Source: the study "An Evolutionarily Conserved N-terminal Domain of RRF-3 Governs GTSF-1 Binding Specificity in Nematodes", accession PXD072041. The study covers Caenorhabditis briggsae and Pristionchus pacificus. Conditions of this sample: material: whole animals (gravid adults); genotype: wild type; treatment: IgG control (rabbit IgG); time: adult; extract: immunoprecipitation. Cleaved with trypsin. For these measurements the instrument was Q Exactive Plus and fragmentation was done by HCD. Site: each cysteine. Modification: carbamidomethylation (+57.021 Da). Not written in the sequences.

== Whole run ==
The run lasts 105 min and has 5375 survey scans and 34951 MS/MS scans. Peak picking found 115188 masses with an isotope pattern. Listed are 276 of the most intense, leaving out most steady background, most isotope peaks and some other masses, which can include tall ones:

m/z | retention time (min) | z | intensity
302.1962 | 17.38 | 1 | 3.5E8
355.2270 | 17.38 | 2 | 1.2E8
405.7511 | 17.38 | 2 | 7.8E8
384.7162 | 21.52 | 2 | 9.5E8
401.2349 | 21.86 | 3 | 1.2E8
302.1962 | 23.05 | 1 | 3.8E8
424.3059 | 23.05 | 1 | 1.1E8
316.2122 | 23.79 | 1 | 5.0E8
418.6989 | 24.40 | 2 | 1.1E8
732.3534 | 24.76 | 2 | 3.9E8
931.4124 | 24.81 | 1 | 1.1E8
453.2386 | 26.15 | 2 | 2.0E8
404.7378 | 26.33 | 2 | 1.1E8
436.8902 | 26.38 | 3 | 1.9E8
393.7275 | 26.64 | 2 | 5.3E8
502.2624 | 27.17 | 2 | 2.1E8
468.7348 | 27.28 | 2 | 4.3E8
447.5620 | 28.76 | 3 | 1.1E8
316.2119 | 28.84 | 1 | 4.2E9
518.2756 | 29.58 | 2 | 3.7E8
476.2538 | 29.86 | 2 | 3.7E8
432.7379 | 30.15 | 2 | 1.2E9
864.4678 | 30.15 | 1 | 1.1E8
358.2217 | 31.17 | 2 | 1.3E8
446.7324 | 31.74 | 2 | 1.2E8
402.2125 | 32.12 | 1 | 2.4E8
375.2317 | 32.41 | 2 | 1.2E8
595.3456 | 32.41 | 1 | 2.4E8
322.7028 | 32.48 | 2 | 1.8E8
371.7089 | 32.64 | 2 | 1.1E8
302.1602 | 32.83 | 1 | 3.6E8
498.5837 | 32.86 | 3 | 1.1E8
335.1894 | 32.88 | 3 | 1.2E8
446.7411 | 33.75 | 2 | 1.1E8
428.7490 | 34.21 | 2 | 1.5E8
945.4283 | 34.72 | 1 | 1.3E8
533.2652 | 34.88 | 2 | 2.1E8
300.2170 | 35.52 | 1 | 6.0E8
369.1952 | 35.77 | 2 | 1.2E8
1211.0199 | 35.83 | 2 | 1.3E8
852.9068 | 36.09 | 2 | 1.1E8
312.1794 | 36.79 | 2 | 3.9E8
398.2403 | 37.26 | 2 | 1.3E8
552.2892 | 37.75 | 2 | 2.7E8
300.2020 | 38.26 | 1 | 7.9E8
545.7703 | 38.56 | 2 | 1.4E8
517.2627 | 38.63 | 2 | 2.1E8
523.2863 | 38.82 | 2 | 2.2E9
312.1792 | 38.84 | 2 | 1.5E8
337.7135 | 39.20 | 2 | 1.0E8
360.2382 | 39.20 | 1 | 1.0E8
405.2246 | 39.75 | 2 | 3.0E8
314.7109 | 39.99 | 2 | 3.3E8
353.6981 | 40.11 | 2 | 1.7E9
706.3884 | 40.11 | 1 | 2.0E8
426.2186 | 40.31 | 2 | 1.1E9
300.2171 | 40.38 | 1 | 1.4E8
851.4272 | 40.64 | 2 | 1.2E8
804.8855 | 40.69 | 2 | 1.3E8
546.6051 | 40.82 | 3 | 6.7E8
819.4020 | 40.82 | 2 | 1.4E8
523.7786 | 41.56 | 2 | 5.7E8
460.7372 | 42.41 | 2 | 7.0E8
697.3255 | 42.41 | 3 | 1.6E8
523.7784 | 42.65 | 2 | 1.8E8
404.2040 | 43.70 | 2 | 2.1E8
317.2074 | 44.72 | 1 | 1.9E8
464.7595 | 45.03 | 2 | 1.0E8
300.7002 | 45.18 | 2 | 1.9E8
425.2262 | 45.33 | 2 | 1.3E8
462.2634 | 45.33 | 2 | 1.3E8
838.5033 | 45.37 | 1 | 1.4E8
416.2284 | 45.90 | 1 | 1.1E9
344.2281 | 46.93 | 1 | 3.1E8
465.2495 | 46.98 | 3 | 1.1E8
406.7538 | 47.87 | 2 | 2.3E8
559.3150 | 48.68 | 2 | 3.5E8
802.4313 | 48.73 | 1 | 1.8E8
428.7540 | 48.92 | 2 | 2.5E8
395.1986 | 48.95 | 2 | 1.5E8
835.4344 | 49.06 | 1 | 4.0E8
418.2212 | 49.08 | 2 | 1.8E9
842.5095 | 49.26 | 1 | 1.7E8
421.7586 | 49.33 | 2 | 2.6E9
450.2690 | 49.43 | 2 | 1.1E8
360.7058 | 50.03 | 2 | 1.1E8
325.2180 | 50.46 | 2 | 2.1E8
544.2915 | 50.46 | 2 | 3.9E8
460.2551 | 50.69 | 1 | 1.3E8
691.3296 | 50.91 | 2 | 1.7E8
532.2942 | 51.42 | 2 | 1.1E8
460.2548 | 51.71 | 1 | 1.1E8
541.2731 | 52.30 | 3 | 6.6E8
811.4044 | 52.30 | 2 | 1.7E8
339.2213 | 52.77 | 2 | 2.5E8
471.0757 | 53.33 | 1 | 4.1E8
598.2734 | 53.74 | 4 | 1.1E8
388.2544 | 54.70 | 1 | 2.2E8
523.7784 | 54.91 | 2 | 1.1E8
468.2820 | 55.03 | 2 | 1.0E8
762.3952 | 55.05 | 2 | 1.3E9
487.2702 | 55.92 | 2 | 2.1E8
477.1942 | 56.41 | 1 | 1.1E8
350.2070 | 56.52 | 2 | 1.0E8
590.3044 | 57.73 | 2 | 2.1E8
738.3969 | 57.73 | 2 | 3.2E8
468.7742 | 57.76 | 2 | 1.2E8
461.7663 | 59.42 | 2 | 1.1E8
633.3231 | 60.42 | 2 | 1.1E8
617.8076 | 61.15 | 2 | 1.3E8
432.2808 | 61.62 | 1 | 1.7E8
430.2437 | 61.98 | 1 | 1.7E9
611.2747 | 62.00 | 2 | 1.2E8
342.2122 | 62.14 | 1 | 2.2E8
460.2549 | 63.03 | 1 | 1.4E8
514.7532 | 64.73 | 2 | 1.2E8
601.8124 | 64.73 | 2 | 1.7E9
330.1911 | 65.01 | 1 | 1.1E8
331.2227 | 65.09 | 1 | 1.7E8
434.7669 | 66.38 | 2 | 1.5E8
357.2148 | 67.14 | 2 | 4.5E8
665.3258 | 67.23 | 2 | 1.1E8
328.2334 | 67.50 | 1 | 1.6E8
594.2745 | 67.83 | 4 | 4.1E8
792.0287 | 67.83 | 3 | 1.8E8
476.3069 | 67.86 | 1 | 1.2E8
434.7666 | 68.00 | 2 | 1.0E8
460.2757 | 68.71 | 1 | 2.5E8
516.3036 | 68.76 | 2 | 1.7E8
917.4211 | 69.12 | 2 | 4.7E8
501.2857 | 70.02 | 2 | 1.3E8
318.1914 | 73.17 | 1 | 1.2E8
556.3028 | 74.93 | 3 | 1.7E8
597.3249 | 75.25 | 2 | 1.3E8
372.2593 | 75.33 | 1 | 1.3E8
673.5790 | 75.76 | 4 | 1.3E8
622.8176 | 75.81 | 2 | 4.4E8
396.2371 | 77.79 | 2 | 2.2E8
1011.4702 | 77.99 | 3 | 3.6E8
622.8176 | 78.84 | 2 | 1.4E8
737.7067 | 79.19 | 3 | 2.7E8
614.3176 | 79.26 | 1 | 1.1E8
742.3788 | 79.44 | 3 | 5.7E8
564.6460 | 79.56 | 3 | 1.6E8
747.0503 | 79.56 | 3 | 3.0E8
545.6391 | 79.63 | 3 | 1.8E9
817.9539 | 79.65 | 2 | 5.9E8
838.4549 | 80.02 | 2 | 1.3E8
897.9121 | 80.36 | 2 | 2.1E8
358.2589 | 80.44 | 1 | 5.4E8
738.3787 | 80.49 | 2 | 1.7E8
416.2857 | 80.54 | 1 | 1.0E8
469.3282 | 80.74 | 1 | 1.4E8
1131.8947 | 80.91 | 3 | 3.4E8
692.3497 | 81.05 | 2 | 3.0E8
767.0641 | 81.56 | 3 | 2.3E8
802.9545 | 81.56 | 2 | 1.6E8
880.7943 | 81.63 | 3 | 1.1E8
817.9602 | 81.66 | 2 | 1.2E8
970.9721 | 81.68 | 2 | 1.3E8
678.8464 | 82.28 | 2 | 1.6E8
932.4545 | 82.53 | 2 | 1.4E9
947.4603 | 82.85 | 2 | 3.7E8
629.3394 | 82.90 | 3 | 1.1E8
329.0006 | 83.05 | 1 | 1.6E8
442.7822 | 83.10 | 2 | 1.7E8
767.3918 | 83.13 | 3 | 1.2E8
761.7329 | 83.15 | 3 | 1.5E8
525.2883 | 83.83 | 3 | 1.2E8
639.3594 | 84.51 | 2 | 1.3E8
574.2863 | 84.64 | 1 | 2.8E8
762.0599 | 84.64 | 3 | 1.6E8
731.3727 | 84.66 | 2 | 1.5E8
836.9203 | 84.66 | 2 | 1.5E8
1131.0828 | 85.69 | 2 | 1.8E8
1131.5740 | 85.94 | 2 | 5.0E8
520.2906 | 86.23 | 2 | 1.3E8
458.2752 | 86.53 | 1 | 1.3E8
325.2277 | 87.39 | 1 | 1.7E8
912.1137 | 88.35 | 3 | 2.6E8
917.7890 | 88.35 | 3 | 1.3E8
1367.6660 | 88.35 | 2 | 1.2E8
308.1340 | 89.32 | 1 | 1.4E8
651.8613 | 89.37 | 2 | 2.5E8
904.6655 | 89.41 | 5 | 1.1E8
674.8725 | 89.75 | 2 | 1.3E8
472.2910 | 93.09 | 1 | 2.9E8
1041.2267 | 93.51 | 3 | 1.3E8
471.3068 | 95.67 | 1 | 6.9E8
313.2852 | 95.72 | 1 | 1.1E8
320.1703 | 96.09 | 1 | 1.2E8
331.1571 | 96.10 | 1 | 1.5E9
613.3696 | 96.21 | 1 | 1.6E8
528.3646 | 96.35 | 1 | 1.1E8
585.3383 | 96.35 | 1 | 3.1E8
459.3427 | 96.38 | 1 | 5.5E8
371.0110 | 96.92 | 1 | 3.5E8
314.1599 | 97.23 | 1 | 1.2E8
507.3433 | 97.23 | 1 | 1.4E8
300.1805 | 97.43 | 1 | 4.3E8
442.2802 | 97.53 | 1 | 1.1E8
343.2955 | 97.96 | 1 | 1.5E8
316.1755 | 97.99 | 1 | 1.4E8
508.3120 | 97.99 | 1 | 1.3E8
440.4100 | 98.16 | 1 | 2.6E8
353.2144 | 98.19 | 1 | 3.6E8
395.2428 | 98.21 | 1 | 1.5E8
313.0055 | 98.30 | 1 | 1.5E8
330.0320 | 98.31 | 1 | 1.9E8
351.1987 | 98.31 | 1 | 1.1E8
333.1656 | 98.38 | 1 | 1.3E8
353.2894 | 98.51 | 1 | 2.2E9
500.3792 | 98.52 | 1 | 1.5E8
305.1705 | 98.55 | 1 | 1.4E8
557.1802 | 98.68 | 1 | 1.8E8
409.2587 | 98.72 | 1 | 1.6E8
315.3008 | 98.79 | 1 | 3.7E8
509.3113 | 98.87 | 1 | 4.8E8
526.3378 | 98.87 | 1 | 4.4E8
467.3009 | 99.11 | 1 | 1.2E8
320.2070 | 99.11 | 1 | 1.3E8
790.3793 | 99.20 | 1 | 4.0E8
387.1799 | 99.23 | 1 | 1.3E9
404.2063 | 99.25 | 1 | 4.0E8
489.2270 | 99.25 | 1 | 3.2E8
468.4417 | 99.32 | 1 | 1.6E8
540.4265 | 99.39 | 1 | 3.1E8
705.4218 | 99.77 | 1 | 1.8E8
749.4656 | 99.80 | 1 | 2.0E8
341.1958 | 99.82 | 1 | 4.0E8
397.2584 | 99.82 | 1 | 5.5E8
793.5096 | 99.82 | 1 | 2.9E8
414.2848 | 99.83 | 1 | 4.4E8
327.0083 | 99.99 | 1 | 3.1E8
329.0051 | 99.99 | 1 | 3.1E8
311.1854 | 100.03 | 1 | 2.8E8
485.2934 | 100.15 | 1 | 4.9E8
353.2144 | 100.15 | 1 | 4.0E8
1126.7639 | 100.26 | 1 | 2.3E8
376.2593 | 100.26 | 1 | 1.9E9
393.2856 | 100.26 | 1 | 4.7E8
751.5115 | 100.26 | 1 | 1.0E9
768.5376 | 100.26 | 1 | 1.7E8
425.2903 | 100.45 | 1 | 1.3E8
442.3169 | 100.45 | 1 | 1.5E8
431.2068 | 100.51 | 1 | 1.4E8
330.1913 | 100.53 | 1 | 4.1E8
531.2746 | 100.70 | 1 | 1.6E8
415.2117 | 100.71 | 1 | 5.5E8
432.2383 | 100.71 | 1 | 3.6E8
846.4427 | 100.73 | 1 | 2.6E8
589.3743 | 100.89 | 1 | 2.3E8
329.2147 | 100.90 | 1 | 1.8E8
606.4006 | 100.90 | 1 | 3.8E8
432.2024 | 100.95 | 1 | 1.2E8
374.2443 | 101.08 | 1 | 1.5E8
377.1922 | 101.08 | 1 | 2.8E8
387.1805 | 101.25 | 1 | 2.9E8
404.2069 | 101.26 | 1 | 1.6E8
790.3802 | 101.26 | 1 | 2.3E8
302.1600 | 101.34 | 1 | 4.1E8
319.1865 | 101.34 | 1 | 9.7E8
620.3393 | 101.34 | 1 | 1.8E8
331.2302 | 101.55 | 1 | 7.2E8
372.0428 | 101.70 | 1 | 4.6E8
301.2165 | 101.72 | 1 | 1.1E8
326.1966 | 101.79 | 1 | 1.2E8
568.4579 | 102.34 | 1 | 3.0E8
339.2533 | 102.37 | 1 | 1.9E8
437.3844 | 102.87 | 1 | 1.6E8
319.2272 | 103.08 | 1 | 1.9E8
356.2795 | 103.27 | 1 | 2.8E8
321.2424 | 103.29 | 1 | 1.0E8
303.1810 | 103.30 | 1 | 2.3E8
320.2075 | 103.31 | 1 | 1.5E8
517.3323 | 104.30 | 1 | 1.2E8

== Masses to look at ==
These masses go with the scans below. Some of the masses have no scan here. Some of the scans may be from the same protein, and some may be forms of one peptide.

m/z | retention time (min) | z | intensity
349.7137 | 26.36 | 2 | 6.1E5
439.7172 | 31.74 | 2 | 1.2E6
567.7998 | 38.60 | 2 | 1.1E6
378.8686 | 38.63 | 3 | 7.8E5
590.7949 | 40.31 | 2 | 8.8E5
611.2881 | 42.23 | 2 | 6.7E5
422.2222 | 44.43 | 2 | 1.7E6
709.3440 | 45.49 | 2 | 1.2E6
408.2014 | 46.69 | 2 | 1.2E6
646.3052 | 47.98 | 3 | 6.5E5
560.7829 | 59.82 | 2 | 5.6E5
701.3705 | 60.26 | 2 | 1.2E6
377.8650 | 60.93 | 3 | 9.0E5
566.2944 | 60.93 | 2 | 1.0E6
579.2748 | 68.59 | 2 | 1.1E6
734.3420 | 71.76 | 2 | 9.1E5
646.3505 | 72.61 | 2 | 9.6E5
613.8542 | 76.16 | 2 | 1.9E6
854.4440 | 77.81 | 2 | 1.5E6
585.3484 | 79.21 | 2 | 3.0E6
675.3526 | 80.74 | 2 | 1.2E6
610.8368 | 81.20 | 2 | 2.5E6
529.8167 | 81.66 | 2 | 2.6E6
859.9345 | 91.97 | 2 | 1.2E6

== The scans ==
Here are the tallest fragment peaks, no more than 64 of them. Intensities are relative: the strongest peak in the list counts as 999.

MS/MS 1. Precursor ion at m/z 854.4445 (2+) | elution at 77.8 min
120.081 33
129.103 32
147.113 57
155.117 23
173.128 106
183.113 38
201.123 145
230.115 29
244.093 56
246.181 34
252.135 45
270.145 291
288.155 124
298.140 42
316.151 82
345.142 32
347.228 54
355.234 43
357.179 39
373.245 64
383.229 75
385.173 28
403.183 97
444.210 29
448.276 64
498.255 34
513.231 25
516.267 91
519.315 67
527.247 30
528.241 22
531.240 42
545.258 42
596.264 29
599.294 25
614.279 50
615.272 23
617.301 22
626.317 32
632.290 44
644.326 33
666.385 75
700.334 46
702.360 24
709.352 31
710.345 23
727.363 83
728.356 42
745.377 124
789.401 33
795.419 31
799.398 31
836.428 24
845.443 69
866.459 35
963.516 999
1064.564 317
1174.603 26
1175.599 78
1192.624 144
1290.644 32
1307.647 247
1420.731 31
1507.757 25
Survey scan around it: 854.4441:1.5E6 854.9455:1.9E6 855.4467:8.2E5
Annotation: {"147.11": "y1", "246.18": "y2", "347.23": "y3", "448.28": "y4", "519.32": "y5", "666.39": "y6", "795.42": "y7", "866.46": "y8", "963.52": "y9", "1064.56": "y10", "1192.62": "y11", "1307.65": "y12", "1420.73": "y13", "1507.76": "y14", "201.12": "b2", "288.16": "b3", "516.27": "b5", "644.33": "b6", "745.38": "b7", "129.10": "y1-18", "1174.60": "y11-18", "1175.60": "y11-17", "702.36": "y13-17^2+", "183.11": "b2-18", "270.15": "b3-18", "383.23": "b4-18", "498.26": "b5-18", "626.32": "b6-18", "727.36": "b7-18", "728.36": "b7-17", "173.13": "a2", "845.44": "prec-18^2+", "230.12": "int. QT", "244.09": "int. DQ", "298.14": "int. PAE", "316.15": "int. SLD", "345.14": "int. DQT", "357.18": "int. LDQ", "403.18": "int. SSLD", "444.21": "int. SLDQ", "120.08": "imm F"}
Likeliest peptide: ISSLDQTPAEFATTVK, probability 99%
From: Fatty acid synthase (WBGene00108237, A0A2A6D0Q7, Pristionchus pacificus)

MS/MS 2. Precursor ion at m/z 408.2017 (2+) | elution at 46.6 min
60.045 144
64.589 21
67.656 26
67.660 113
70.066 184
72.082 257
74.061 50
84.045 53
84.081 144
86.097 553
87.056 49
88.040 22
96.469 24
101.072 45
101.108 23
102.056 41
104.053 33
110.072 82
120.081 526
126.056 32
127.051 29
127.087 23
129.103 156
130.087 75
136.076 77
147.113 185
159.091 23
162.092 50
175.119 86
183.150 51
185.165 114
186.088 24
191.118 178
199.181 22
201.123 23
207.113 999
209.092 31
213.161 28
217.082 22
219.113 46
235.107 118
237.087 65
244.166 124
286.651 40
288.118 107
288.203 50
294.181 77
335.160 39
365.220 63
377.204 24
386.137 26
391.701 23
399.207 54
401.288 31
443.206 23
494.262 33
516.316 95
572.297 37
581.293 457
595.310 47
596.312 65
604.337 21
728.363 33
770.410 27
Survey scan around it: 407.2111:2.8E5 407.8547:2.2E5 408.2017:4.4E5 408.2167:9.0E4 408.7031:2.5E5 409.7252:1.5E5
Annotation: {"147.11": "y1", "294.18": "y2", "365.22": "y3", "494.26": "y4", "581.29": "y5", "728.36": "y6", "235.11": "b2", "129.10": "y1-18", "130.09": "y1-17", "60.05": "a1", "207.11": "a2", "191.12": "int. AF-28", "217.08": "int. SE", "219.11": "int. AF", "288.12": "int. SEA", "84.05": "imm E-18", "84.08": "imm K-17", "101.11": "imm K", "102.06": "imm E", "120.08": "imm F"}
Likeliest peptide: SFSEAFK, probability 99%
From: Fatty acid synthase (WBGene00108237, A0A2A6D0Q7, Pristionchus pacificus)

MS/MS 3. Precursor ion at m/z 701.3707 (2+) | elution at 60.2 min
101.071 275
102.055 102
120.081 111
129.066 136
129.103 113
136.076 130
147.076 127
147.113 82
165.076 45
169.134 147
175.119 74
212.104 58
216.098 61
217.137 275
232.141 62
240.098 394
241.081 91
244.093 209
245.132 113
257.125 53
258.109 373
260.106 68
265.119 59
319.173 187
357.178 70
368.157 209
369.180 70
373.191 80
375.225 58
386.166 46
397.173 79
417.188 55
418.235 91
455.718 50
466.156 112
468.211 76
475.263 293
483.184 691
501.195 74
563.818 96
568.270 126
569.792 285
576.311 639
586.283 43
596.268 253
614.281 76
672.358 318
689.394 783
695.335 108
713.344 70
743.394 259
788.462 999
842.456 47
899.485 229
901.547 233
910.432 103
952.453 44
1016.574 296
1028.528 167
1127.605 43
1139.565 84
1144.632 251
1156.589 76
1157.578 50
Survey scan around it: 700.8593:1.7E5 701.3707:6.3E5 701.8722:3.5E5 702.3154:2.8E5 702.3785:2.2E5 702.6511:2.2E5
Annotation: {"175.12": "y1", "232.14": "y2", "319.17": "y3", "475.26": "y5", "576.31": "y6", "689.39": "y7", "788.46": "y8", "901.55": "y9", "1016.57": "y10", "1144.63": "y11", "258.11": "b2", "386.17": "b3", "501.20": "b4", "614.28": "b5", "713.34": "b6", "1127.61": "y11-17", "563.82": "y11-18^2+", "240.10": "b2-18", "241.08": "b2-17", "368.16": "b3-18", "483.18": "b4-18", "596.27": "b5-18", "695.34": "b6-18", "102.06": "a1", "586.28": "a5", "216.10": "int. QD-28", "244.09": "int. QD", "257.13": "int. QQ", "357.18": "int. QDI", "101.07": "imm Q"}
Likeliest peptide: EQQDIVITGVSGR, probability 99%
From: Fatty acid synthase (WBGene00108237, A0A2A6D0Q7, Pristionchus pacificus)

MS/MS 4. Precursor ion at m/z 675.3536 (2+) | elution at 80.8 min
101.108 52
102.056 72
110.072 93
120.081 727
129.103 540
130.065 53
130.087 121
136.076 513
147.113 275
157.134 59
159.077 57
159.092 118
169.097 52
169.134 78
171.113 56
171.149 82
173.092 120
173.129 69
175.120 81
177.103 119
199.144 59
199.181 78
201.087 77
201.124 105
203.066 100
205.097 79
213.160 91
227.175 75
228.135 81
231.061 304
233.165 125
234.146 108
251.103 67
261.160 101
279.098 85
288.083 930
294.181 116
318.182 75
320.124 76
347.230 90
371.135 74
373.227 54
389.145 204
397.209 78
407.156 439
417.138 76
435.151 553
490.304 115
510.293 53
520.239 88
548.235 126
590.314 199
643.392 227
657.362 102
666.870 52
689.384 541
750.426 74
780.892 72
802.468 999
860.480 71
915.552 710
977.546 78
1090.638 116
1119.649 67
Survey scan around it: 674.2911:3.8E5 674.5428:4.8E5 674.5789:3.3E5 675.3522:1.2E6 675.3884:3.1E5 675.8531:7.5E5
Annotation: {"147.11": "y1", "347.23": "y3", "590.31": "y5", "689.38": "y6", "802.47": "y7", "915.55": "y8", "1119.65": "y10", "231.06": "b2", "288.08": "b3", "435.15": "b4", "548.24": "b5", "129.10": "y1-18", "130.09": "y1-17", "417.14": "b4-18", "203.07": "a2", "407.16": "a4", "520.24": "a5", "173.13": "int. TV-28", "177.10": "int. GF-28", "199.18": "int. II-28", "201.12": "int. TV", "205.10": "int. GF", "213.16": "int. IV", "227.18": "int. II", "233.17": "int. FI-28", "261.16": "int. FI", "318.18": "int. GFI", "320.12": "int. DGF", "101.11": "imm K", "102.06": "imm E", "120.08": "imm F"}
Likeliest peptide: DDGFIIVNETVK, probability 99%
From: Fatty acid synthase (WBGene00108237, A0A2A6D0Q7, Pristionchus pacificus)
Another precursor seems to contribute: KMINILM(ox)PVFK (2+, m/z 675.39): y2 294.18, b3 373.23, y4 490.30, y6 750.43, y8 977.55, y9 1090.64

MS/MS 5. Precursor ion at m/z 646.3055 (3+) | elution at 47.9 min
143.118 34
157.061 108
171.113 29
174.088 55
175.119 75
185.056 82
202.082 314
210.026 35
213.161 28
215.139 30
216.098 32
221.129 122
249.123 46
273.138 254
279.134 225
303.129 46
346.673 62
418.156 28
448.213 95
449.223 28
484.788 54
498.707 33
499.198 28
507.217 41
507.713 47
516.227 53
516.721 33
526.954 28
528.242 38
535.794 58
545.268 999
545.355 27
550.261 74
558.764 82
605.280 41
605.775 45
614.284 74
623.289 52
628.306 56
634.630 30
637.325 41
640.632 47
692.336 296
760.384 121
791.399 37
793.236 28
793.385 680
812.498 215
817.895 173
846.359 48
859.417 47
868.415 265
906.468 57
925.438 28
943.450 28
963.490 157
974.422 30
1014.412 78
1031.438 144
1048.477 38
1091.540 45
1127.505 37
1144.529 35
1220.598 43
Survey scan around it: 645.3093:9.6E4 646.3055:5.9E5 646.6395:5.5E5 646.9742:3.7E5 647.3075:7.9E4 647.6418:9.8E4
Annotation: {"175.12": "y1", "448.21": "y4", "545.27": "y5", "273.14": "y5^2+", "692.34": "y6", "346.67": "y6^2+", "793.39": "y7", "906.47": "y8", "963.49": "y9", "1091.54": "y10", "1220.60": "y11", "760.38": "y14^2+", "817.90": "y15^2+", "868.42": "y16^2+", "925.44": "y17^2+", "202.08": "b2", "303.13": "b3", "418.16": "b4", "846.36": "b8", "974.42": "b9", "1031.44": "b10", "516.23": "b10^2+", "1144.53": "b11", "623.29": "b12^2+", "216.10": "y4-17^2+", "528.24": "y5-17", "859.42": "y16-18^2+", "185.06": "b2-17", "1014.41": "b10-17", "507.22": "b10-18^2+", "507.71": "b10-17^2+", "1127.51": "b11-17", "614.28": "b12-18^2+", "174.09": "a2", "640.63": "prec-17^3+", "143.12": "int. GI-28", "171.11": "int. GI", "215.14": "int. IT", "221.13": "int. TF-28", "249.12": "int. TF"}
Likeliest peptide: SNTDGNKEQGITFPSGER, probability 99%
From: Fatty acid synthase (WBGene00108237, A0A2A6D0Q7, Pristionchus pacificus)

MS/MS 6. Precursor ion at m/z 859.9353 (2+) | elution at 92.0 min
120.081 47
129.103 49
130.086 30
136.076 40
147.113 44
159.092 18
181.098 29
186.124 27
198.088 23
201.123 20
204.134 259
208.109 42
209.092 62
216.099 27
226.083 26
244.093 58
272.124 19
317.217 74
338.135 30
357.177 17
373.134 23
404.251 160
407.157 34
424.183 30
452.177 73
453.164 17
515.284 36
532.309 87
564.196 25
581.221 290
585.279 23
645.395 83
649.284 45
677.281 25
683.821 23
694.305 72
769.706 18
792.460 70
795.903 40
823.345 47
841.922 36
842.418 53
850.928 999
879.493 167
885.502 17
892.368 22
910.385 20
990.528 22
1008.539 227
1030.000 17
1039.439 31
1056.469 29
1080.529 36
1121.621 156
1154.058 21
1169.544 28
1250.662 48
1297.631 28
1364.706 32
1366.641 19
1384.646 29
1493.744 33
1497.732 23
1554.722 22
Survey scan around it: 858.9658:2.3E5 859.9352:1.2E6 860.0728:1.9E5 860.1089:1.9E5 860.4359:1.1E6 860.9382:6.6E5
Annotation: {"147.11": "y1", "204.13": "y2", "317.22": "y3", "404.25": "y4", "532.31": "y5", "645.40": "y6", "792.46": "y7", "879.49": "y8", "1008.54": "y9", "1121.62": "y10", "1250.66": "y11", "1364.71": "y12", "1493.74": "y13", "795.90": "y14^2+", "129.10": "y1-18", "130.09": "y1-17", "186.12": "y2-18", "515.28": "y5-17", "990.53": "y9-18", "208.11": "b2-18", "209.09": "b2-17", "338.14": "b3-17", "452.18": "b4-17", "581.22": "b5-17", "694.31": "b6-17", "823.35": "b7-17", "910.39": "b8-17", "1056.47": "b9-18", "1169.54": "b10-18", "1384.65": "b12-18", "1497.73": "b13-18", "850.93": "prec-18^2+", "198.09": "int. QS-18", "201.12": "int. SI", "216.10": "int. QS", "226.08": "int. EN-18", "244.09": "int. EN", "357.18": "int. NEL", "373.13": "int. ENE", "120.08": "imm F"}
Likeliest peptide: QPENELESFLQSIGK, probability 99%
From: Fatty acid synthase (WBGene00108237, A0A2A6D0Q7, Pristionchus pacificus)

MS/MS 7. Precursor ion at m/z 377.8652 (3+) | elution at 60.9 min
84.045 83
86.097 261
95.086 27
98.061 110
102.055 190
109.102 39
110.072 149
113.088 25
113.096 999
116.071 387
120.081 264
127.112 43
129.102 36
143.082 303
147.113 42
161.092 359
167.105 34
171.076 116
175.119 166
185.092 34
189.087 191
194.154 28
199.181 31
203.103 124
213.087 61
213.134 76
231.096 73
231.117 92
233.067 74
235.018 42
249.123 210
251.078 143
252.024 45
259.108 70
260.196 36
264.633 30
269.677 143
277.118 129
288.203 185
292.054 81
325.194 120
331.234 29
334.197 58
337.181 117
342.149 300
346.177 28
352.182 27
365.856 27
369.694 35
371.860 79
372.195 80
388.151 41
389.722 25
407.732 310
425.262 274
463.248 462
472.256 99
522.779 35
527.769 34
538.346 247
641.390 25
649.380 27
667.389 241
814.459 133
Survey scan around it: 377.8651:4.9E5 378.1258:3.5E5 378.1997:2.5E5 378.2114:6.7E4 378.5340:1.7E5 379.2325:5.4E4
Annotation: {"175.12": "y1", "288.20": "y2", "425.26": "y3", "213.13": "y3^2+", "538.35": "y4", "269.68": "y4^2+", "667.39": "y5", "334.20": "y5^2+", "814.46": "y6", "407.73": "y6^2+", "472.26": "y7^2+", "522.78": "y8^2+", "189.09": "b2", "649.38": "y5-18", "325.19": "y5-18^2+", "463.25": "y7-18^2+", "171.08": "b2-18", "161.09": "a2", "371.86": "prec-18^3+", "203.10": "int. TE-28", "213.09": "int. TE-18", "231.10": "int. TE", "249.12": "int. EF-28", "259.11": "int. EF-18", "277.12": "int. EF", "84.05": "imm E-18", "86.10": "imm L/I", "102.06": "imm E", "110.07": "imm H", "120.08": "imm F", "372.20": "prec-18^3+ M+1"}
Likeliest peptide: STEFELHIR, probability 99%
From: Fatty acid synthase (WBGene00108237, A0A2A6D0Q7, Pristionchus pacificus)

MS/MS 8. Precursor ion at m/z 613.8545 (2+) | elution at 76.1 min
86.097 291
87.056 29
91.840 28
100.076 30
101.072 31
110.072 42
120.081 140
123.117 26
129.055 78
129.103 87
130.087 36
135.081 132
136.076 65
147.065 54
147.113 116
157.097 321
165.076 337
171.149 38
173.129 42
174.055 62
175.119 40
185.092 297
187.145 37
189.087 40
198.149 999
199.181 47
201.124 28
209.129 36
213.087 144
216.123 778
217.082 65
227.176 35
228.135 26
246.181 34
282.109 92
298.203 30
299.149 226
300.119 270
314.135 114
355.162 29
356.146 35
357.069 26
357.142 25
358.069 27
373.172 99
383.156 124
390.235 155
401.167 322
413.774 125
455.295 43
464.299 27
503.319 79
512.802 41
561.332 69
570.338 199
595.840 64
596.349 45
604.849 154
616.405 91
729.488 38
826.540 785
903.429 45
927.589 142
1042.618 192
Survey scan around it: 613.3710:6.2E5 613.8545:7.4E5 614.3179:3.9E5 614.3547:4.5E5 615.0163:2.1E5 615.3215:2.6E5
Annotation: {"147.11": "y1", "246.18": "y2", "390.24": "y4", "503.32": "y5", "616.41": "y6", "729.49": "y7", "826.54": "y8", "413.77": "y8^2+", "927.59": "y9", "464.30": "y9^2+", "1042.62": "y10", "570.34": "y11^2+", "185.09": "b2", "300.12": "b3", "401.17": "b4", "129.10": "y1-18", "130.09": "y1-17", "455.30": "y9-18^2+", "512.80": "y10-18^2+", "561.33": "y11-18^2+", "282.11": "b3-18", "383.16": "b4-18", "157.10": "a2", "373.17": "a4", "604.85": "prec-18^2+", "189.09": "int. DT-28", "199.18": "int. LL-28", "213.09": "int. PD", "217.08": "int. DT", "227.18": "int. LL", "314.14": "int. PDT", "86.10": "imm L/I"}
Likeliest peptide: SPDTPLLIGSVK, probability 99%
From: Fatty acid synthase (WBGene00108237, A0A2A6D0Q7, Pristionchus pacificus)

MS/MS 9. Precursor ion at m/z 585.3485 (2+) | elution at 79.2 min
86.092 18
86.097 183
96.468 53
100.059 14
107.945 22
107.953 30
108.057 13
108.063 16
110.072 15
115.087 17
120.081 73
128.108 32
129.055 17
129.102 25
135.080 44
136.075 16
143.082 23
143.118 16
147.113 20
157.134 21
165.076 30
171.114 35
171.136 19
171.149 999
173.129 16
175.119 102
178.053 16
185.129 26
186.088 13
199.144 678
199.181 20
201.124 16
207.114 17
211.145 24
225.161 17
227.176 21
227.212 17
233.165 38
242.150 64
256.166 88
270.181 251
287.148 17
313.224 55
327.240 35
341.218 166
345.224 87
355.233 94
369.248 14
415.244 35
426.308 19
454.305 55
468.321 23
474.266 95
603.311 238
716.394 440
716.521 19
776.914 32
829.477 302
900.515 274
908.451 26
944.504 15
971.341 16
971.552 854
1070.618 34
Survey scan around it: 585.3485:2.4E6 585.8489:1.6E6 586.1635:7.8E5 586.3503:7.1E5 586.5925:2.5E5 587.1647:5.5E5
Annotation: {"175.12": "y1", "345.22": "y3", "474.27": "y4", "603.31": "y5", "716.39": "y6", "829.48": "y7", "415.24": "y7^2+", "900.52": "y8", "971.55": "y9", "1070.62": "y10", "199.14": "b2", "270.18": "b3", "341.22": "b4", "454.31": "b5", "171.15": "a2", "313.22": "a4", "426.31": "a5", "115.09": "int. AA-28", "143.08": "int. AA", "143.12": "int. VA-28", "157.13": "int. AL-28", "171.11": "int. VA", "185.13": "int. AL", "199.18": "int. LL-28", "227.18": "int. LL", "242.15": "int. VAA", "256.17": "int. AAL", "355.23": "int. VAAL", "369.25": "int. AALL", "86.10": "imm L/I"}
Likeliest peptide: VVAALLEEGIR, probability 99%
From: Fatty acid synthase (WBGene00108237, A0A2A6D0Q7, Pristionchus pacificus)

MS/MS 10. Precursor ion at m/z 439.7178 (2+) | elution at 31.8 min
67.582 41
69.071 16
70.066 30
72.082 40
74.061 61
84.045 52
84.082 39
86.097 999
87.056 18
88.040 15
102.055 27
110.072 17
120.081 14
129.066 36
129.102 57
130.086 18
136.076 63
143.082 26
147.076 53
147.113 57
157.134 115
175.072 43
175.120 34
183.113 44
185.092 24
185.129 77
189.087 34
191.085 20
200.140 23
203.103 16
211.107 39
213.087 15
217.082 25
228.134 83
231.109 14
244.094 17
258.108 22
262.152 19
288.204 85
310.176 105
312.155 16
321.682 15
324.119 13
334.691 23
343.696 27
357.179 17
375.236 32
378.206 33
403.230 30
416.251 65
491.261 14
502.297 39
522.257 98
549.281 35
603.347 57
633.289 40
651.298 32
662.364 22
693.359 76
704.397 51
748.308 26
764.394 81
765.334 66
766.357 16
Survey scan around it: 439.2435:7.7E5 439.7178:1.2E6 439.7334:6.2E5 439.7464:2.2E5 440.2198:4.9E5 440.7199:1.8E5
Annotation: {"147.11": "y1", "310.18": "y2", "522.26": "y4", "651.30": "y5", "765.33": "y6", "228.13": "b2", "357.18": "b3", "129.10": "y1-18", "130.09": "y1-17", "633.29": "y5-18", "748.31": "y6-17", "211.11": "b2-17", "200.14": "a2", "185.09": "int. PD-28", "213.09": "int. PD", "244.09": "int. NE", "70.07": "imm P", "84.05": "imm E-18", "84.08": "imm K-17", "86.10": "imm L/I", "87.06": "imm N", "88.04": "imm D", "102.06": "imm E", "136.08": "imm Y"}
Likeliest peptide: LNEPDYK, probability 98%
From: Fatty acid synthase (WBGene00108237, A0A2A6D0Q7, Pristionchus pacificus)

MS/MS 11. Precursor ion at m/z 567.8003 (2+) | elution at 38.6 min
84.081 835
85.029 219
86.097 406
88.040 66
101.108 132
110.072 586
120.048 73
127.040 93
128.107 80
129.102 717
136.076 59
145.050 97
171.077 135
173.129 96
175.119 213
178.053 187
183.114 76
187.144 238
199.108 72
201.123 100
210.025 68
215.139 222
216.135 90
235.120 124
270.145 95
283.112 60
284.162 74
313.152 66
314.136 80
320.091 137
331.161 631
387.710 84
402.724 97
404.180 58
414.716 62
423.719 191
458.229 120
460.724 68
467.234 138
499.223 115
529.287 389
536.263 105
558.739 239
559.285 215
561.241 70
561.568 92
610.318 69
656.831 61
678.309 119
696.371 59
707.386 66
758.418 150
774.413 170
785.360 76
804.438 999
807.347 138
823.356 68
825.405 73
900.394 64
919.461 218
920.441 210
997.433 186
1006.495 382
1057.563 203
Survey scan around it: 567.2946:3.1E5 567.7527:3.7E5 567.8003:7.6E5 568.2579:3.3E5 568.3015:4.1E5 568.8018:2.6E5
Annotation: {"175.12": "y1", "707.39": "y6", "804.44": "y7", "402.72": "y7^2+", "919.46": "y8", "1006.50": "y9", "216.14": "b2", "331.16": "b3", "423.72": "b8^2+", "199.11": "b2-17", "313.15": "b3-18", "314.14": "b3-17", "414.72": "b8-18^2+", "101.11": "a1", "559.29": "prec-17^2+", "84.08": "imm K-17", "86.10": "imm L/I", "88.04": "imm D", "136.08": "imm Y"}
Likeliest peptide: KSDPAAYLNR, probability 99%
From: Fatty acid synthase (WBGene00108237, A0A2A6D0Q7, Pristionchus pacificus)

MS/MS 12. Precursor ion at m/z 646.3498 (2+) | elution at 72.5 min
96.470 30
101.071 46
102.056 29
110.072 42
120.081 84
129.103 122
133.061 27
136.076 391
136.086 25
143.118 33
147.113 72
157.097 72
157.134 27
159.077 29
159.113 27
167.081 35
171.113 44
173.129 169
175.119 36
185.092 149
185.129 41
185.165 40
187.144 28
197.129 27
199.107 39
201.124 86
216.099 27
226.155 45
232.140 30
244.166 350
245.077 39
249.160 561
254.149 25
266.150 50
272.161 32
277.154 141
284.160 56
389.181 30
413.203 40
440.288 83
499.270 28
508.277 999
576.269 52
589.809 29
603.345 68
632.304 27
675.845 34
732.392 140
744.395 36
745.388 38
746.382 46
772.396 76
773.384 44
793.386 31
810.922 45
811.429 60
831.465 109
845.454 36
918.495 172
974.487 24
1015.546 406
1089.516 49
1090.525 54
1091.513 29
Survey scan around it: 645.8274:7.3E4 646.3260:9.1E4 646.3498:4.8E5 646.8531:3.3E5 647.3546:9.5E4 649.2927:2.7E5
Annotation: {"147.11": "y1", "244.17": "y2", "440.29": "y4", "603.35": "y5", "732.39": "y6", "831.47": "y7", "918.50": "y8", "1015.55": "y9", "508.28": "y9^2+", "589.81": "y10^2+", "277.15": "b2", "129.10": "y1-18", "226.16": "y2-18", "499.27": "y9-18^2+", "249.16": "a2", "157.10": "int. PS-28", "167.08": "int. PS-18", "185.09": "int. PS", "197.13": "int. PV", "266.15": "int. PSV-18", "284.16": "int. PSV", "413.20": "int. PSVE", "576.27": "int. PSVEY", "102.06": "imm E", "136.08": "imm Y"}
Likeliest peptide: LYPSVEYPVPK, probability 99%
From: Fatty acid synthase (WBGene00108237, A0A2A6D0Q7, Pristionchus pacificus)

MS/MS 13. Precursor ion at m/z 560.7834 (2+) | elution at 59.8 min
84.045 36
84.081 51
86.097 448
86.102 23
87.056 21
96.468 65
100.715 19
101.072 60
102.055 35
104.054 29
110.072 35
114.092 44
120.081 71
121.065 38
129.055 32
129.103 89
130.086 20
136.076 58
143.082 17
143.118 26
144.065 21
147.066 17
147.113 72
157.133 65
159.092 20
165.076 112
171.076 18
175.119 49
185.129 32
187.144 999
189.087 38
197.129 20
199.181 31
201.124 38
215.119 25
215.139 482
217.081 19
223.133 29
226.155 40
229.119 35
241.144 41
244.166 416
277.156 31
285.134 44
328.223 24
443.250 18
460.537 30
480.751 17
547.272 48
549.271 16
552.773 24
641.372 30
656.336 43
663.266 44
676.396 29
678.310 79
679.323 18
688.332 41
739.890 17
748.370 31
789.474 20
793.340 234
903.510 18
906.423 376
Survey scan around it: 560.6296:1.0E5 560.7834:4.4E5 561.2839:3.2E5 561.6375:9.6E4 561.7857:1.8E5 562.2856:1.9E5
Annotation: {"147.11": "y1", "244.17": "y2", "547.27": "y5", "678.31": "y6", "793.34": "y7", "906.42": "y8", "215.14": "b2", "328.22": "b3", "443.25": "b4", "129.10": "y1-18", "130.09": "y1-17", "226.16": "y2-18", "197.13": "b2-18", "187.14": "a2", "171.08": "int. ST-18", "189.09": "int. ST", "201.12": "int. ID-28", "217.08": "int. TD", "229.12": "int. ID", "84.08": "imm K-17", "86.10": "imm L/I", "104.05": "imm M"}
Likeliest peptide: TLIDMSTDPK, probability 99%
From: Fatty acid synthase (WBGene00108237, A0A2A6D0Q7, Pristionchus pacificus)

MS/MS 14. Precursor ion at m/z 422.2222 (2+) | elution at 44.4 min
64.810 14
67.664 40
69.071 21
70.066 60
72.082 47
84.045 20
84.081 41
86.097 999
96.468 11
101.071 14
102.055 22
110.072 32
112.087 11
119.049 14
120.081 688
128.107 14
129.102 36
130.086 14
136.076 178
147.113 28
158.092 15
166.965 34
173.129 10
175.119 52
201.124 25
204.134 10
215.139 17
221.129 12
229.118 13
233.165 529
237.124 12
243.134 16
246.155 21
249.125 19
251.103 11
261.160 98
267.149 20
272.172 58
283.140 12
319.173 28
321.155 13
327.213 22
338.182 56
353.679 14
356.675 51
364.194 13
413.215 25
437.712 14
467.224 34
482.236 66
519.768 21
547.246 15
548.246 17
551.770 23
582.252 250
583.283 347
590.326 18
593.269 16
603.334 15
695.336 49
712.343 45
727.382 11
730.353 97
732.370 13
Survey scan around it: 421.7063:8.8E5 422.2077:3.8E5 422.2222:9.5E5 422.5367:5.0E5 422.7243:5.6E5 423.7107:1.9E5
Annotation: {"175.12": "y1", "319.17": "y3", "482.24": "y4", "583.28": "y5", "730.35": "y6", "261.16": "b2", "158.09": "y1-17", "283.14": "y5-18^2+", "712.34": "y6-18", "356.68": "y6-18^2+", "233.17": "a2", "413.22": "prec-18^2+", "221.13": "int. FT-28", "249.13": "int. FT", "251.10": "int. YS", "86.10": "imm L/I", "112.09": "imm R-17", "120.08": "imm F", "136.08": "imm Y"}
Likeliest peptide: IFTYSGR, probability 95%
From: Fatty acid synthase (WBGene00108237, A0A2A6D0Q7, Pristionchus pacificus)

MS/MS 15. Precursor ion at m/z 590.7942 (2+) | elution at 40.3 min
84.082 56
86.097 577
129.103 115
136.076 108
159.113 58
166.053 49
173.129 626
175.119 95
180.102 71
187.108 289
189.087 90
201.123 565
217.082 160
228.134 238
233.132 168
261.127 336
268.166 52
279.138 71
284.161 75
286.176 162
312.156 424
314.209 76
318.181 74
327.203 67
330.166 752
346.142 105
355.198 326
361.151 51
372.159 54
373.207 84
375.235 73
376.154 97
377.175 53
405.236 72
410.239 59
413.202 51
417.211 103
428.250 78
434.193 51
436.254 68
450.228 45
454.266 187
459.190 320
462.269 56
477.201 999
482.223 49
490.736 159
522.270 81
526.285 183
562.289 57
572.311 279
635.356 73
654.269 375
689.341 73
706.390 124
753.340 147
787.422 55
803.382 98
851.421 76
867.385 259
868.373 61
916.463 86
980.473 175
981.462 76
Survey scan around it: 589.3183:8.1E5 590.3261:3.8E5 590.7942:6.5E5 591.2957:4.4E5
Annotation: {"175.12": "y1", "654.27": "y5", "753.34": "y6", "377.18": "y6^2+", "867.39": "y7", "434.19": "y7^2+", "980.47": "y8", "490.74": "y8^2+", "201.12": "b2", "314.21": "b3", "428.25": "b4", "689.34": "y6-64", "803.38": "y7-64", "916.46": "y8-64", "482.22": "y8-17^2+", "410.24": "b4-18", "173.13": "a2", "327.20": "int. VIN", "86.10": "imm L/I"}
Likeliest peptide: TVINVGM(ox)M(ox)QR, probability 99%
From: Fatty acid synthase (WBGene00108237, A0A2A6D0Q7, Pristionchus pacificus)

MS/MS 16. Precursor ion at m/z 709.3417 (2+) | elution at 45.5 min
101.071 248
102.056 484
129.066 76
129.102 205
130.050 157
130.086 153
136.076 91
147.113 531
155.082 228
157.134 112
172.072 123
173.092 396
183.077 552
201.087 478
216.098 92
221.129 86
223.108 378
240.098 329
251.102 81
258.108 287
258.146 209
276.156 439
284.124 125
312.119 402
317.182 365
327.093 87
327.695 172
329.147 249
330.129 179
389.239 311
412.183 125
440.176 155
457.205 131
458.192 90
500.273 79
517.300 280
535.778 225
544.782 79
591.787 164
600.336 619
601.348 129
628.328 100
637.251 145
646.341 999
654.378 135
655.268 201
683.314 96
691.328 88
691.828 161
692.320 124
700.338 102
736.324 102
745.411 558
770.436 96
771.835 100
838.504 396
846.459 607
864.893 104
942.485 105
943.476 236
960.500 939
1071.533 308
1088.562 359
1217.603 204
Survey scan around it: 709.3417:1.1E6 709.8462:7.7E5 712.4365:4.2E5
Annotation: {"147.11": "y1", "276.16": "y2", "389.24": "y3", "517.30": "y4", "646.34": "y5", "745.41": "y6", "846.46": "y7", "960.50": "y8", "1088.56": "y9", "544.78": "y9^2+", "1217.60": "y10", "201.09": "b2", "330.13": "b3", "458.19": "b4", "129.10": "y1-18", "130.09": "y1-17", "258.15": "y2-18", "500.27": "y4-17", "628.33": "y5-18", "942.49": "y8-18", "943.48": "y8-17", "1071.53": "y9-17", "535.78": "y9-18^2+", "183.08": "b2-18", "312.12": "b3-18", "440.18": "b4-18", "655.27": "b6-18", "102.06": "a1", "173.09": "a2", "700.34": "prec-18^2+", "216.10": "int. NT", "240.10": "int. EQ-18", "258.11": "int. EQ", "329.15": "int. AEQ", "101.07": "imm Q"}
Likeliest peptide: EAEQNTVEQLEK, probability 99%
From: Fatty acid synthase (WBGene00108237, A0A2A6D0Q7, Pristionchus pacificus)

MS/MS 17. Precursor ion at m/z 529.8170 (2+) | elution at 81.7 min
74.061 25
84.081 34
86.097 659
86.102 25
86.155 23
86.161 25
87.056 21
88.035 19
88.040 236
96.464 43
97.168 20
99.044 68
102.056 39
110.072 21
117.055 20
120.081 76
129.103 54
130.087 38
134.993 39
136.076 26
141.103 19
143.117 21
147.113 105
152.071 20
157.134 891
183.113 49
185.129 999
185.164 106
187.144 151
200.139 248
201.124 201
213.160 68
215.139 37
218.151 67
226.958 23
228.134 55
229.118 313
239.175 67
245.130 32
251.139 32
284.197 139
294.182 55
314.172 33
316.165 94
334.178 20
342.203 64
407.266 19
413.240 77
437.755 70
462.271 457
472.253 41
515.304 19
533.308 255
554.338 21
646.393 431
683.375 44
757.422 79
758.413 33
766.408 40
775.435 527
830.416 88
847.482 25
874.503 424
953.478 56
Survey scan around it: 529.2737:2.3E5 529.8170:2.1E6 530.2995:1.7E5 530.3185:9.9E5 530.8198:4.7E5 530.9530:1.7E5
Annotation: {"147.11": "y1", "218.15": "y2", "462.27": "y4", "533.31": "y5", "646.39": "y6", "775.44": "y7", "874.50": "y8", "437.76": "y8^2+", "185.13": "b2", "284.20": "b3", "413.24": "b4", "129.10": "y1-18", "130.09": "y1-17", "200.14": "y2-18", "201.12": "y2-17", "757.42": "y7-18", "758.41": "y7-17", "157.13": "a2", "185.16": "int. LV-28", "213.16": "int. LV", "229.12": "int. VE", "245.13": "int. PF", "314.17": "int. ELA", "316.17": "int. APF", "342.20": "int. LVE", "84.08": "imm K-17", "86.10": "imm L/I", "102.06": "imm E", "120.08": "imm F"}
Likeliest peptide: ALVELAPFAK, probability 99%
From: Fatty acid synthase (WBGene00108237, A0A2A6D0Q7, Pristionchus pacificus)
Another precursor seems to contribute: NLM(ox)EFIFK (2+, m/z 529.27): b2 228.13, y2 294.18, y3 407.27, y4 554.34, y5 683.38, y6 830.42

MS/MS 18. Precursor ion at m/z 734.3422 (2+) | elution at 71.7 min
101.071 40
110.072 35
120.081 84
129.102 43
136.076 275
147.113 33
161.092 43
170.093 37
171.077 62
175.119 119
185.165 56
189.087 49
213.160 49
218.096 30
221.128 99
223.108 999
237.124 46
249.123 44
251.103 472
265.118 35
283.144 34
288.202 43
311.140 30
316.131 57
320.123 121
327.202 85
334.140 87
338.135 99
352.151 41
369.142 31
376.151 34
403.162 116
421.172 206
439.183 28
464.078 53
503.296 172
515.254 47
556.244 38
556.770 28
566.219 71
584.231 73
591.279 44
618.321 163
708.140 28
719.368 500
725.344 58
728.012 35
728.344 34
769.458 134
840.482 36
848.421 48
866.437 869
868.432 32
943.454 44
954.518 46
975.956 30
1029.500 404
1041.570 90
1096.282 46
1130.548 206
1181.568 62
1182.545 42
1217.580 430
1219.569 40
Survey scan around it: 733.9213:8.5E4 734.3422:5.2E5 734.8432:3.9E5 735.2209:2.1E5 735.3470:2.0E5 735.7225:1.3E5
Annotation: {"175.12": "y1", "288.20": "y2", "503.30": "y4", "618.32": "y5", "719.37": "y6", "866.44": "y7", "1029.50": "y8", "515.25": "y8^2+", "1130.55": "y9", "1217.58": "y10", "251.10": "b2", "338.14": "b3", "439.18": "b4", "848.42": "y7-18", "556.77": "y9-18^2+", "320.12": "b3-18", "421.17": "b4-18", "584.23": "b5-18", "223.11": "a2", "161.09": "int. ST-28", "171.08": "int. ST-18", "189.09": "int. ST", "221.13": "int. FT-28", "237.12": "int. TY-28", "249.12": "int. FT", "265.12": "int. TY", "283.14": "int. YF-28", "311.14": "int. YF", "334.14": "int. YST-18", "352.15": "int. YST", "101.07": "imm Q", "120.08": "imm F", "136.08": "imm Y"}
Likeliest peptide: SYSTYFTDSQLR, probability 99%
From: Fatty acid synthase (WBGene00108237, A0A2A6D0Q7, Pristionchus pacificus)

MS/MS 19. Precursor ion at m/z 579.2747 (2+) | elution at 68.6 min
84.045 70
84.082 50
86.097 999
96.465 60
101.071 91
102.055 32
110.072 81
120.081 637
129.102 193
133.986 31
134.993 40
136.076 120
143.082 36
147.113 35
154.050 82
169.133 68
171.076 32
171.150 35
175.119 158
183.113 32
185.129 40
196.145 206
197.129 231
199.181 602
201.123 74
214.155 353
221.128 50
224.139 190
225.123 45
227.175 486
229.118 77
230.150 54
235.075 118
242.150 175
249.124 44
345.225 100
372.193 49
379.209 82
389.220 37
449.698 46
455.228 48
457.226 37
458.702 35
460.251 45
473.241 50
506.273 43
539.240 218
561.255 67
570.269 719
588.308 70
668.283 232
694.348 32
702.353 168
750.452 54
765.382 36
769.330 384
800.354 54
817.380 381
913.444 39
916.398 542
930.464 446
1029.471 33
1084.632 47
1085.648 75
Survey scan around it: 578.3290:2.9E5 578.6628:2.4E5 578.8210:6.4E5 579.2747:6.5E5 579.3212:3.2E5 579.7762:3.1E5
Annotation: {"175.12": "y1", "379.21": "y3", "539.24": "y4", "668.28": "y5", "769.33": "y6", "916.40": "y7", "458.70": "y7^2+", "242.15": "b2", "389.22": "b3", "449.70": "y7-18^2+", "224.14": "b2-18", "225.12": "b2-17", "372.19": "b3-17", "473.24": "b4-17", "101.07": "a1", "214.16": "a2", "570.27": "prec-18^2+", "221.13": "int. FT-28", "249.12": "int. FT", "84.05": "imm E-18", "86.10": "imm L/I", "102.06": "imm E", "120.08": "imm F"}
Likeliest peptide: QLFTECGFR, probability 99%
From: Fatty acid synthase (WBGene00108237, A0A2A6D0Q7, Pristionchus pacificus)

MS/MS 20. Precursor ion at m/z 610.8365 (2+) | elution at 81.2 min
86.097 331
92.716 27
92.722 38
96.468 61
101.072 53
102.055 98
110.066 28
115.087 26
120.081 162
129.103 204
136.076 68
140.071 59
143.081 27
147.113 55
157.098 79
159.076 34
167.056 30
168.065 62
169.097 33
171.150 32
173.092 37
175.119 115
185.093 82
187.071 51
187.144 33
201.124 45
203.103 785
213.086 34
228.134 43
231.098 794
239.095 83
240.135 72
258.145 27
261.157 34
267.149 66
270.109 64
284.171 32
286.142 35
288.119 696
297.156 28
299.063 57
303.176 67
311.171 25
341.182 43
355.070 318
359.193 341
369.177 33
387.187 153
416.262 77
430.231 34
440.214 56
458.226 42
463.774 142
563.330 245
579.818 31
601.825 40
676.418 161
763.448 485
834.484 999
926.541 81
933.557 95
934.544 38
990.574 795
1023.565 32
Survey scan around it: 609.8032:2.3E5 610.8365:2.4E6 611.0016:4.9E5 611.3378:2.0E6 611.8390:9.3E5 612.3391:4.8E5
Annotation: {"175.12": "y1", "303.18": "y2", "416.26": "y3", "563.33": "y4", "676.42": "y5", "763.45": "y6", "834.48": "y7", "933.56": "y8", "990.57": "y9", "231.10": "b2", "288.12": "b3", "387.19": "b4", "458.23": "b5", "213.09": "b2-18", "270.11": "b3-18", "369.18": "b4-18", "440.21": "b5-18", "203.10": "a2", "359.19": "a4", "430.23": "a5", "601.83": "prec-18^2+", "129.10": "int. GV-28", "157.10": "int. GV", "159.08": "int. AS", "187.07": "int. EG", "201.12": "int. SI", "228.13": "int. GVA", "240.14": "int. VAS-18", "258.15": "int. VAS", "286.14": "int. EGV", "86.10": "imm L/I", "101.07": "imm Q", "102.06": "imm E", "120.08": "imm F"}
Likeliest peptide: TEGVASIFLQR, probability 99%
From: Fatty acid synthase (WBGene00108237, A0A2A6D0Q7, Pristionchus pacificus)

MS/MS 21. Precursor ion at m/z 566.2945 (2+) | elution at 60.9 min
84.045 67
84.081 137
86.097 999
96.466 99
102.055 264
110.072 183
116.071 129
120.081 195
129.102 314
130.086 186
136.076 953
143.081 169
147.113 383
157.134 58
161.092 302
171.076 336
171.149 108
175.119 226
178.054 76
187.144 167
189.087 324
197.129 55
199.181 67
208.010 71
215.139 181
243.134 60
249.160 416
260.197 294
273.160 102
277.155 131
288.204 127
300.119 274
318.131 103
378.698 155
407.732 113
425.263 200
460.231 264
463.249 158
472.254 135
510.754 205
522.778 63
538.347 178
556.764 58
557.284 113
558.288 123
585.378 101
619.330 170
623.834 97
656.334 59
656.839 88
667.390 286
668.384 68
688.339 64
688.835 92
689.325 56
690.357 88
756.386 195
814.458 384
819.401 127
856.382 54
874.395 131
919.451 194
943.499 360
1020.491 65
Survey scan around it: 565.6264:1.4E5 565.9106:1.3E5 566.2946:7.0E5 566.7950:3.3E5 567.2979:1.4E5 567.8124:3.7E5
Same neutral mass as scan 7, at another charge and at about the same time. Recurring here: scan 7's y2, y3, y4, y5, y6, y6^2+, y7^2+ and y8^2+.
Annotation: {"175.12": "y1", "288.20": "y2", "425.26": "y3", "538.35": "y4", "667.39": "y5", "814.46": "y6", "407.73": "y6^2+", "943.50": "y7", "472.25": "y7^2+", "522.78": "y8^2+", "189.09": "b2", "318.13": "b3", "463.25": "y7-18^2+", "171.08": "b2-18", "300.12": "b3-18", "161.09": "a2", "557.28": "prec-18^2+", "215.14": "int. EL-28", "243.13": "int. EL", "84.05": "imm E-18", "86.10": "imm L/I", "102.06": "imm E", "110.07": "imm H", "120.08": "imm F"}
Likeliest peptide: STEFELHIR, probability 99%
From: Fatty acid synthase (WBGene00108237, A0A2A6D0Q7, Pristionchus pacificus)

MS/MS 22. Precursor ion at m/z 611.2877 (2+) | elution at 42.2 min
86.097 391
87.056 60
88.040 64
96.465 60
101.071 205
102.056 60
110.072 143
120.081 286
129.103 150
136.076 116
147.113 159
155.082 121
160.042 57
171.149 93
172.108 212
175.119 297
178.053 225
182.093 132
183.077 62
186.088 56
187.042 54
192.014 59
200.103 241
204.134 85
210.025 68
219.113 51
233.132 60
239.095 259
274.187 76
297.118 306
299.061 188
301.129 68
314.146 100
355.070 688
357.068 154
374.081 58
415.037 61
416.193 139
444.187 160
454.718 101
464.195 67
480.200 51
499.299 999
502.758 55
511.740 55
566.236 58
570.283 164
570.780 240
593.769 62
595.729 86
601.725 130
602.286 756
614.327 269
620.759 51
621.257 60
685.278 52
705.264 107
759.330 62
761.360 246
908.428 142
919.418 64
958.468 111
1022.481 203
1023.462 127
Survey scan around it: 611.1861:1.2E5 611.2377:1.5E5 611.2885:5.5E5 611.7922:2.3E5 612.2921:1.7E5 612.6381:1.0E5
Annotation: {"175.12": "y1", "274.19": "y2", "499.30": "y4", "614.33": "y5", "761.36": "y6", "908.43": "y7", "454.72": "y7^2+", "1022.48": "y8", "511.74": "y8^2+", "200.10": "b2", "314.15": "b3", "958.47": "y8-64", "182.09": "b2-18", "183.08": "b2-17", "297.12": "b3-17", "444.19": "b4-17", "705.26": "b6-18", "101.07": "a1", "172.11": "a2", "602.29": "prec-18^2+", "186.09": "int. AN", "87.06": "imm N", "88.04": "imm D", "120.08": "imm F"}
Likeliest peptide: QANFM(ox)DPQVR, probability 99%
From: Fatty acid synthase (WBGene00108237, A0A2A6D0Q7, Pristionchus pacificus)

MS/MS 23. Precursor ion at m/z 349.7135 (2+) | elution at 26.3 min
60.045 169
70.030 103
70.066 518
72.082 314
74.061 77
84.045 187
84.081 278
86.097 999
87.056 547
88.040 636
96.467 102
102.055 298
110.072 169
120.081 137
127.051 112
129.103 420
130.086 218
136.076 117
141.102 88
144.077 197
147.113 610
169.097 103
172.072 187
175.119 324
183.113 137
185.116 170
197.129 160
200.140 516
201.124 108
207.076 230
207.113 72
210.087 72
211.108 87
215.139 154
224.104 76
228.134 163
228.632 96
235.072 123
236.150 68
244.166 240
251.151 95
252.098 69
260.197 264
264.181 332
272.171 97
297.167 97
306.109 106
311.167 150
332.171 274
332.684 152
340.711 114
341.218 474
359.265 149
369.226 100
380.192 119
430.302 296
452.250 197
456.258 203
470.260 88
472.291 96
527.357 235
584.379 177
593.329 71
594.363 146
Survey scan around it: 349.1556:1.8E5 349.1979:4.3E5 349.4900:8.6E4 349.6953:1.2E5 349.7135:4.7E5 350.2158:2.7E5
Annotation: {"147.11": "y1", "260.20": "y2", "359.27": "y3", "430.30": "y4", "527.36": "y5", "264.18": "y5^2+", "584.38": "y6", "172.07": "b2", "129.10": "y1-18", "130.09": "y1-17", "252.10": "b3-17", "87.06": "a1", "144.08": "a2", "340.71": "prec-18^2+", "70.07": "imm P", "72.08": "imm V", "84.08": "imm K-17", "86.10": "imm L/I"}
Likeliest peptide: NGPAVLK, probability 95%
From: Fatty acid synthase (WBGene00108237, A0A2A6D0Q7, Pristionchus pacificus)

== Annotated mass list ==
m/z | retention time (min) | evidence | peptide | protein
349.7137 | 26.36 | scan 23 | NGPAVLK | Fatty acid synthase (A0A2A6D0Q7)
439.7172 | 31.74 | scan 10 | LNEPDYK | Fatty acid synthase (A0A2A6D0Q7)
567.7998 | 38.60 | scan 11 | KSDPAAYLNR | Fatty acid synthase (A0A2A6D0Q7)
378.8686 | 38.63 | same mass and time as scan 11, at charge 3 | KSDPAAYLNR | Fatty acid synthase (A0A2A6D0Q7)
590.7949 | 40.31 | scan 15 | TVINVGM(ox)M(ox)QR | Fatty acid synthase (A0A2A6D0Q7)
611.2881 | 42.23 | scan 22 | QANFM(ox)DPQVR | Fatty acid synthase (A0A2A6D0Q7)
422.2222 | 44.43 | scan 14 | IFTYSGR | Fatty acid synthase (A0A2A6D0Q7)
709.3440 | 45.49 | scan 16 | EAEQNTVEQLEK | Fatty acid synthase (A0A2A6D0Q7)
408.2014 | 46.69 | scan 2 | SFSEAFK | Fatty acid synthase (A0A2A6D0Q7)
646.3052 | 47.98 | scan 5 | SNTDGNKEQGITFPSGER | Fatty acid synthase (A0A2A6D0Q7)
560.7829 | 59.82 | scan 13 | TLIDMSTDPK | Fatty acid synthase (A0A2A6D0Q7)
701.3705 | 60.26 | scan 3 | EQQDIVITGVSGR | Fatty acid synthase (A0A2A6D0Q7)
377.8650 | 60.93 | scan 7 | STEFELHIR | Fatty acid synthase (A0A2A6D0Q7)
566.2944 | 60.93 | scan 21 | STEFELHIR | Fatty acid synthase (A0A2A6D0Q7)
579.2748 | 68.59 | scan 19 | QLFTECGFR | Fatty acid synthase (A0A2A6D0Q7)
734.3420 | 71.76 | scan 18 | SYSTYFTDSQLR | Fatty acid synthase (A0A2A6D0Q7)
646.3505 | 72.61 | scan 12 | LYPSVEYPVPK | Fatty acid synthase (A0A2A6D0Q7)
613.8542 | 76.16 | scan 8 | SPDTPLLIGSVK | Fatty acid synthase (A0A2A6D0Q7)
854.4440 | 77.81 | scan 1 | ISSLDQTPAEFATTVK | Fatty acid synthase (A0A2A6D0Q7)
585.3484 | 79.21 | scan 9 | VVAALLEEGIR | Fatty acid synthase (A0A2A6D0Q7)
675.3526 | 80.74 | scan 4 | DDGFIIVNETVK | Fatty acid synthase (A0A2A6D0Q7)
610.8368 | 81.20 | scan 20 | TEGVASIFLQR | Fatty acid synthase (A0A2A6D0Q7)
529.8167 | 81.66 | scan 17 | ALVELAPFAK | Fatty acid synthase (A0A2A6D0Q7)
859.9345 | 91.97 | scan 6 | QPENELESFLQSIGK | Fatty acid synthase (A0A2A6D0Q7)

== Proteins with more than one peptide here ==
- Scans 1, 2, 3, 4, 5, 6, 7, 8, 9, 10, 11, 12, 13, 14, 15, 16, 17, 18, 19, 20, 21, 22 and 23: 22 peptides of Fatty acid synthase (WBGene00108237, A0A2A6D0Q7, Pristionchus pacificus). These scans cover residues 39-51, 110-119, 264-274, 290-307, 356-367, 463-469, 825-849, 862-872, 1222-1231, 1253-1275, 1400-1409, 1416-1427, 1450-1470, 1522-1528, 1561-1570, 1573-1579, 1797-1805, 1884-1894 and 2288-2299 of its 2598 residues.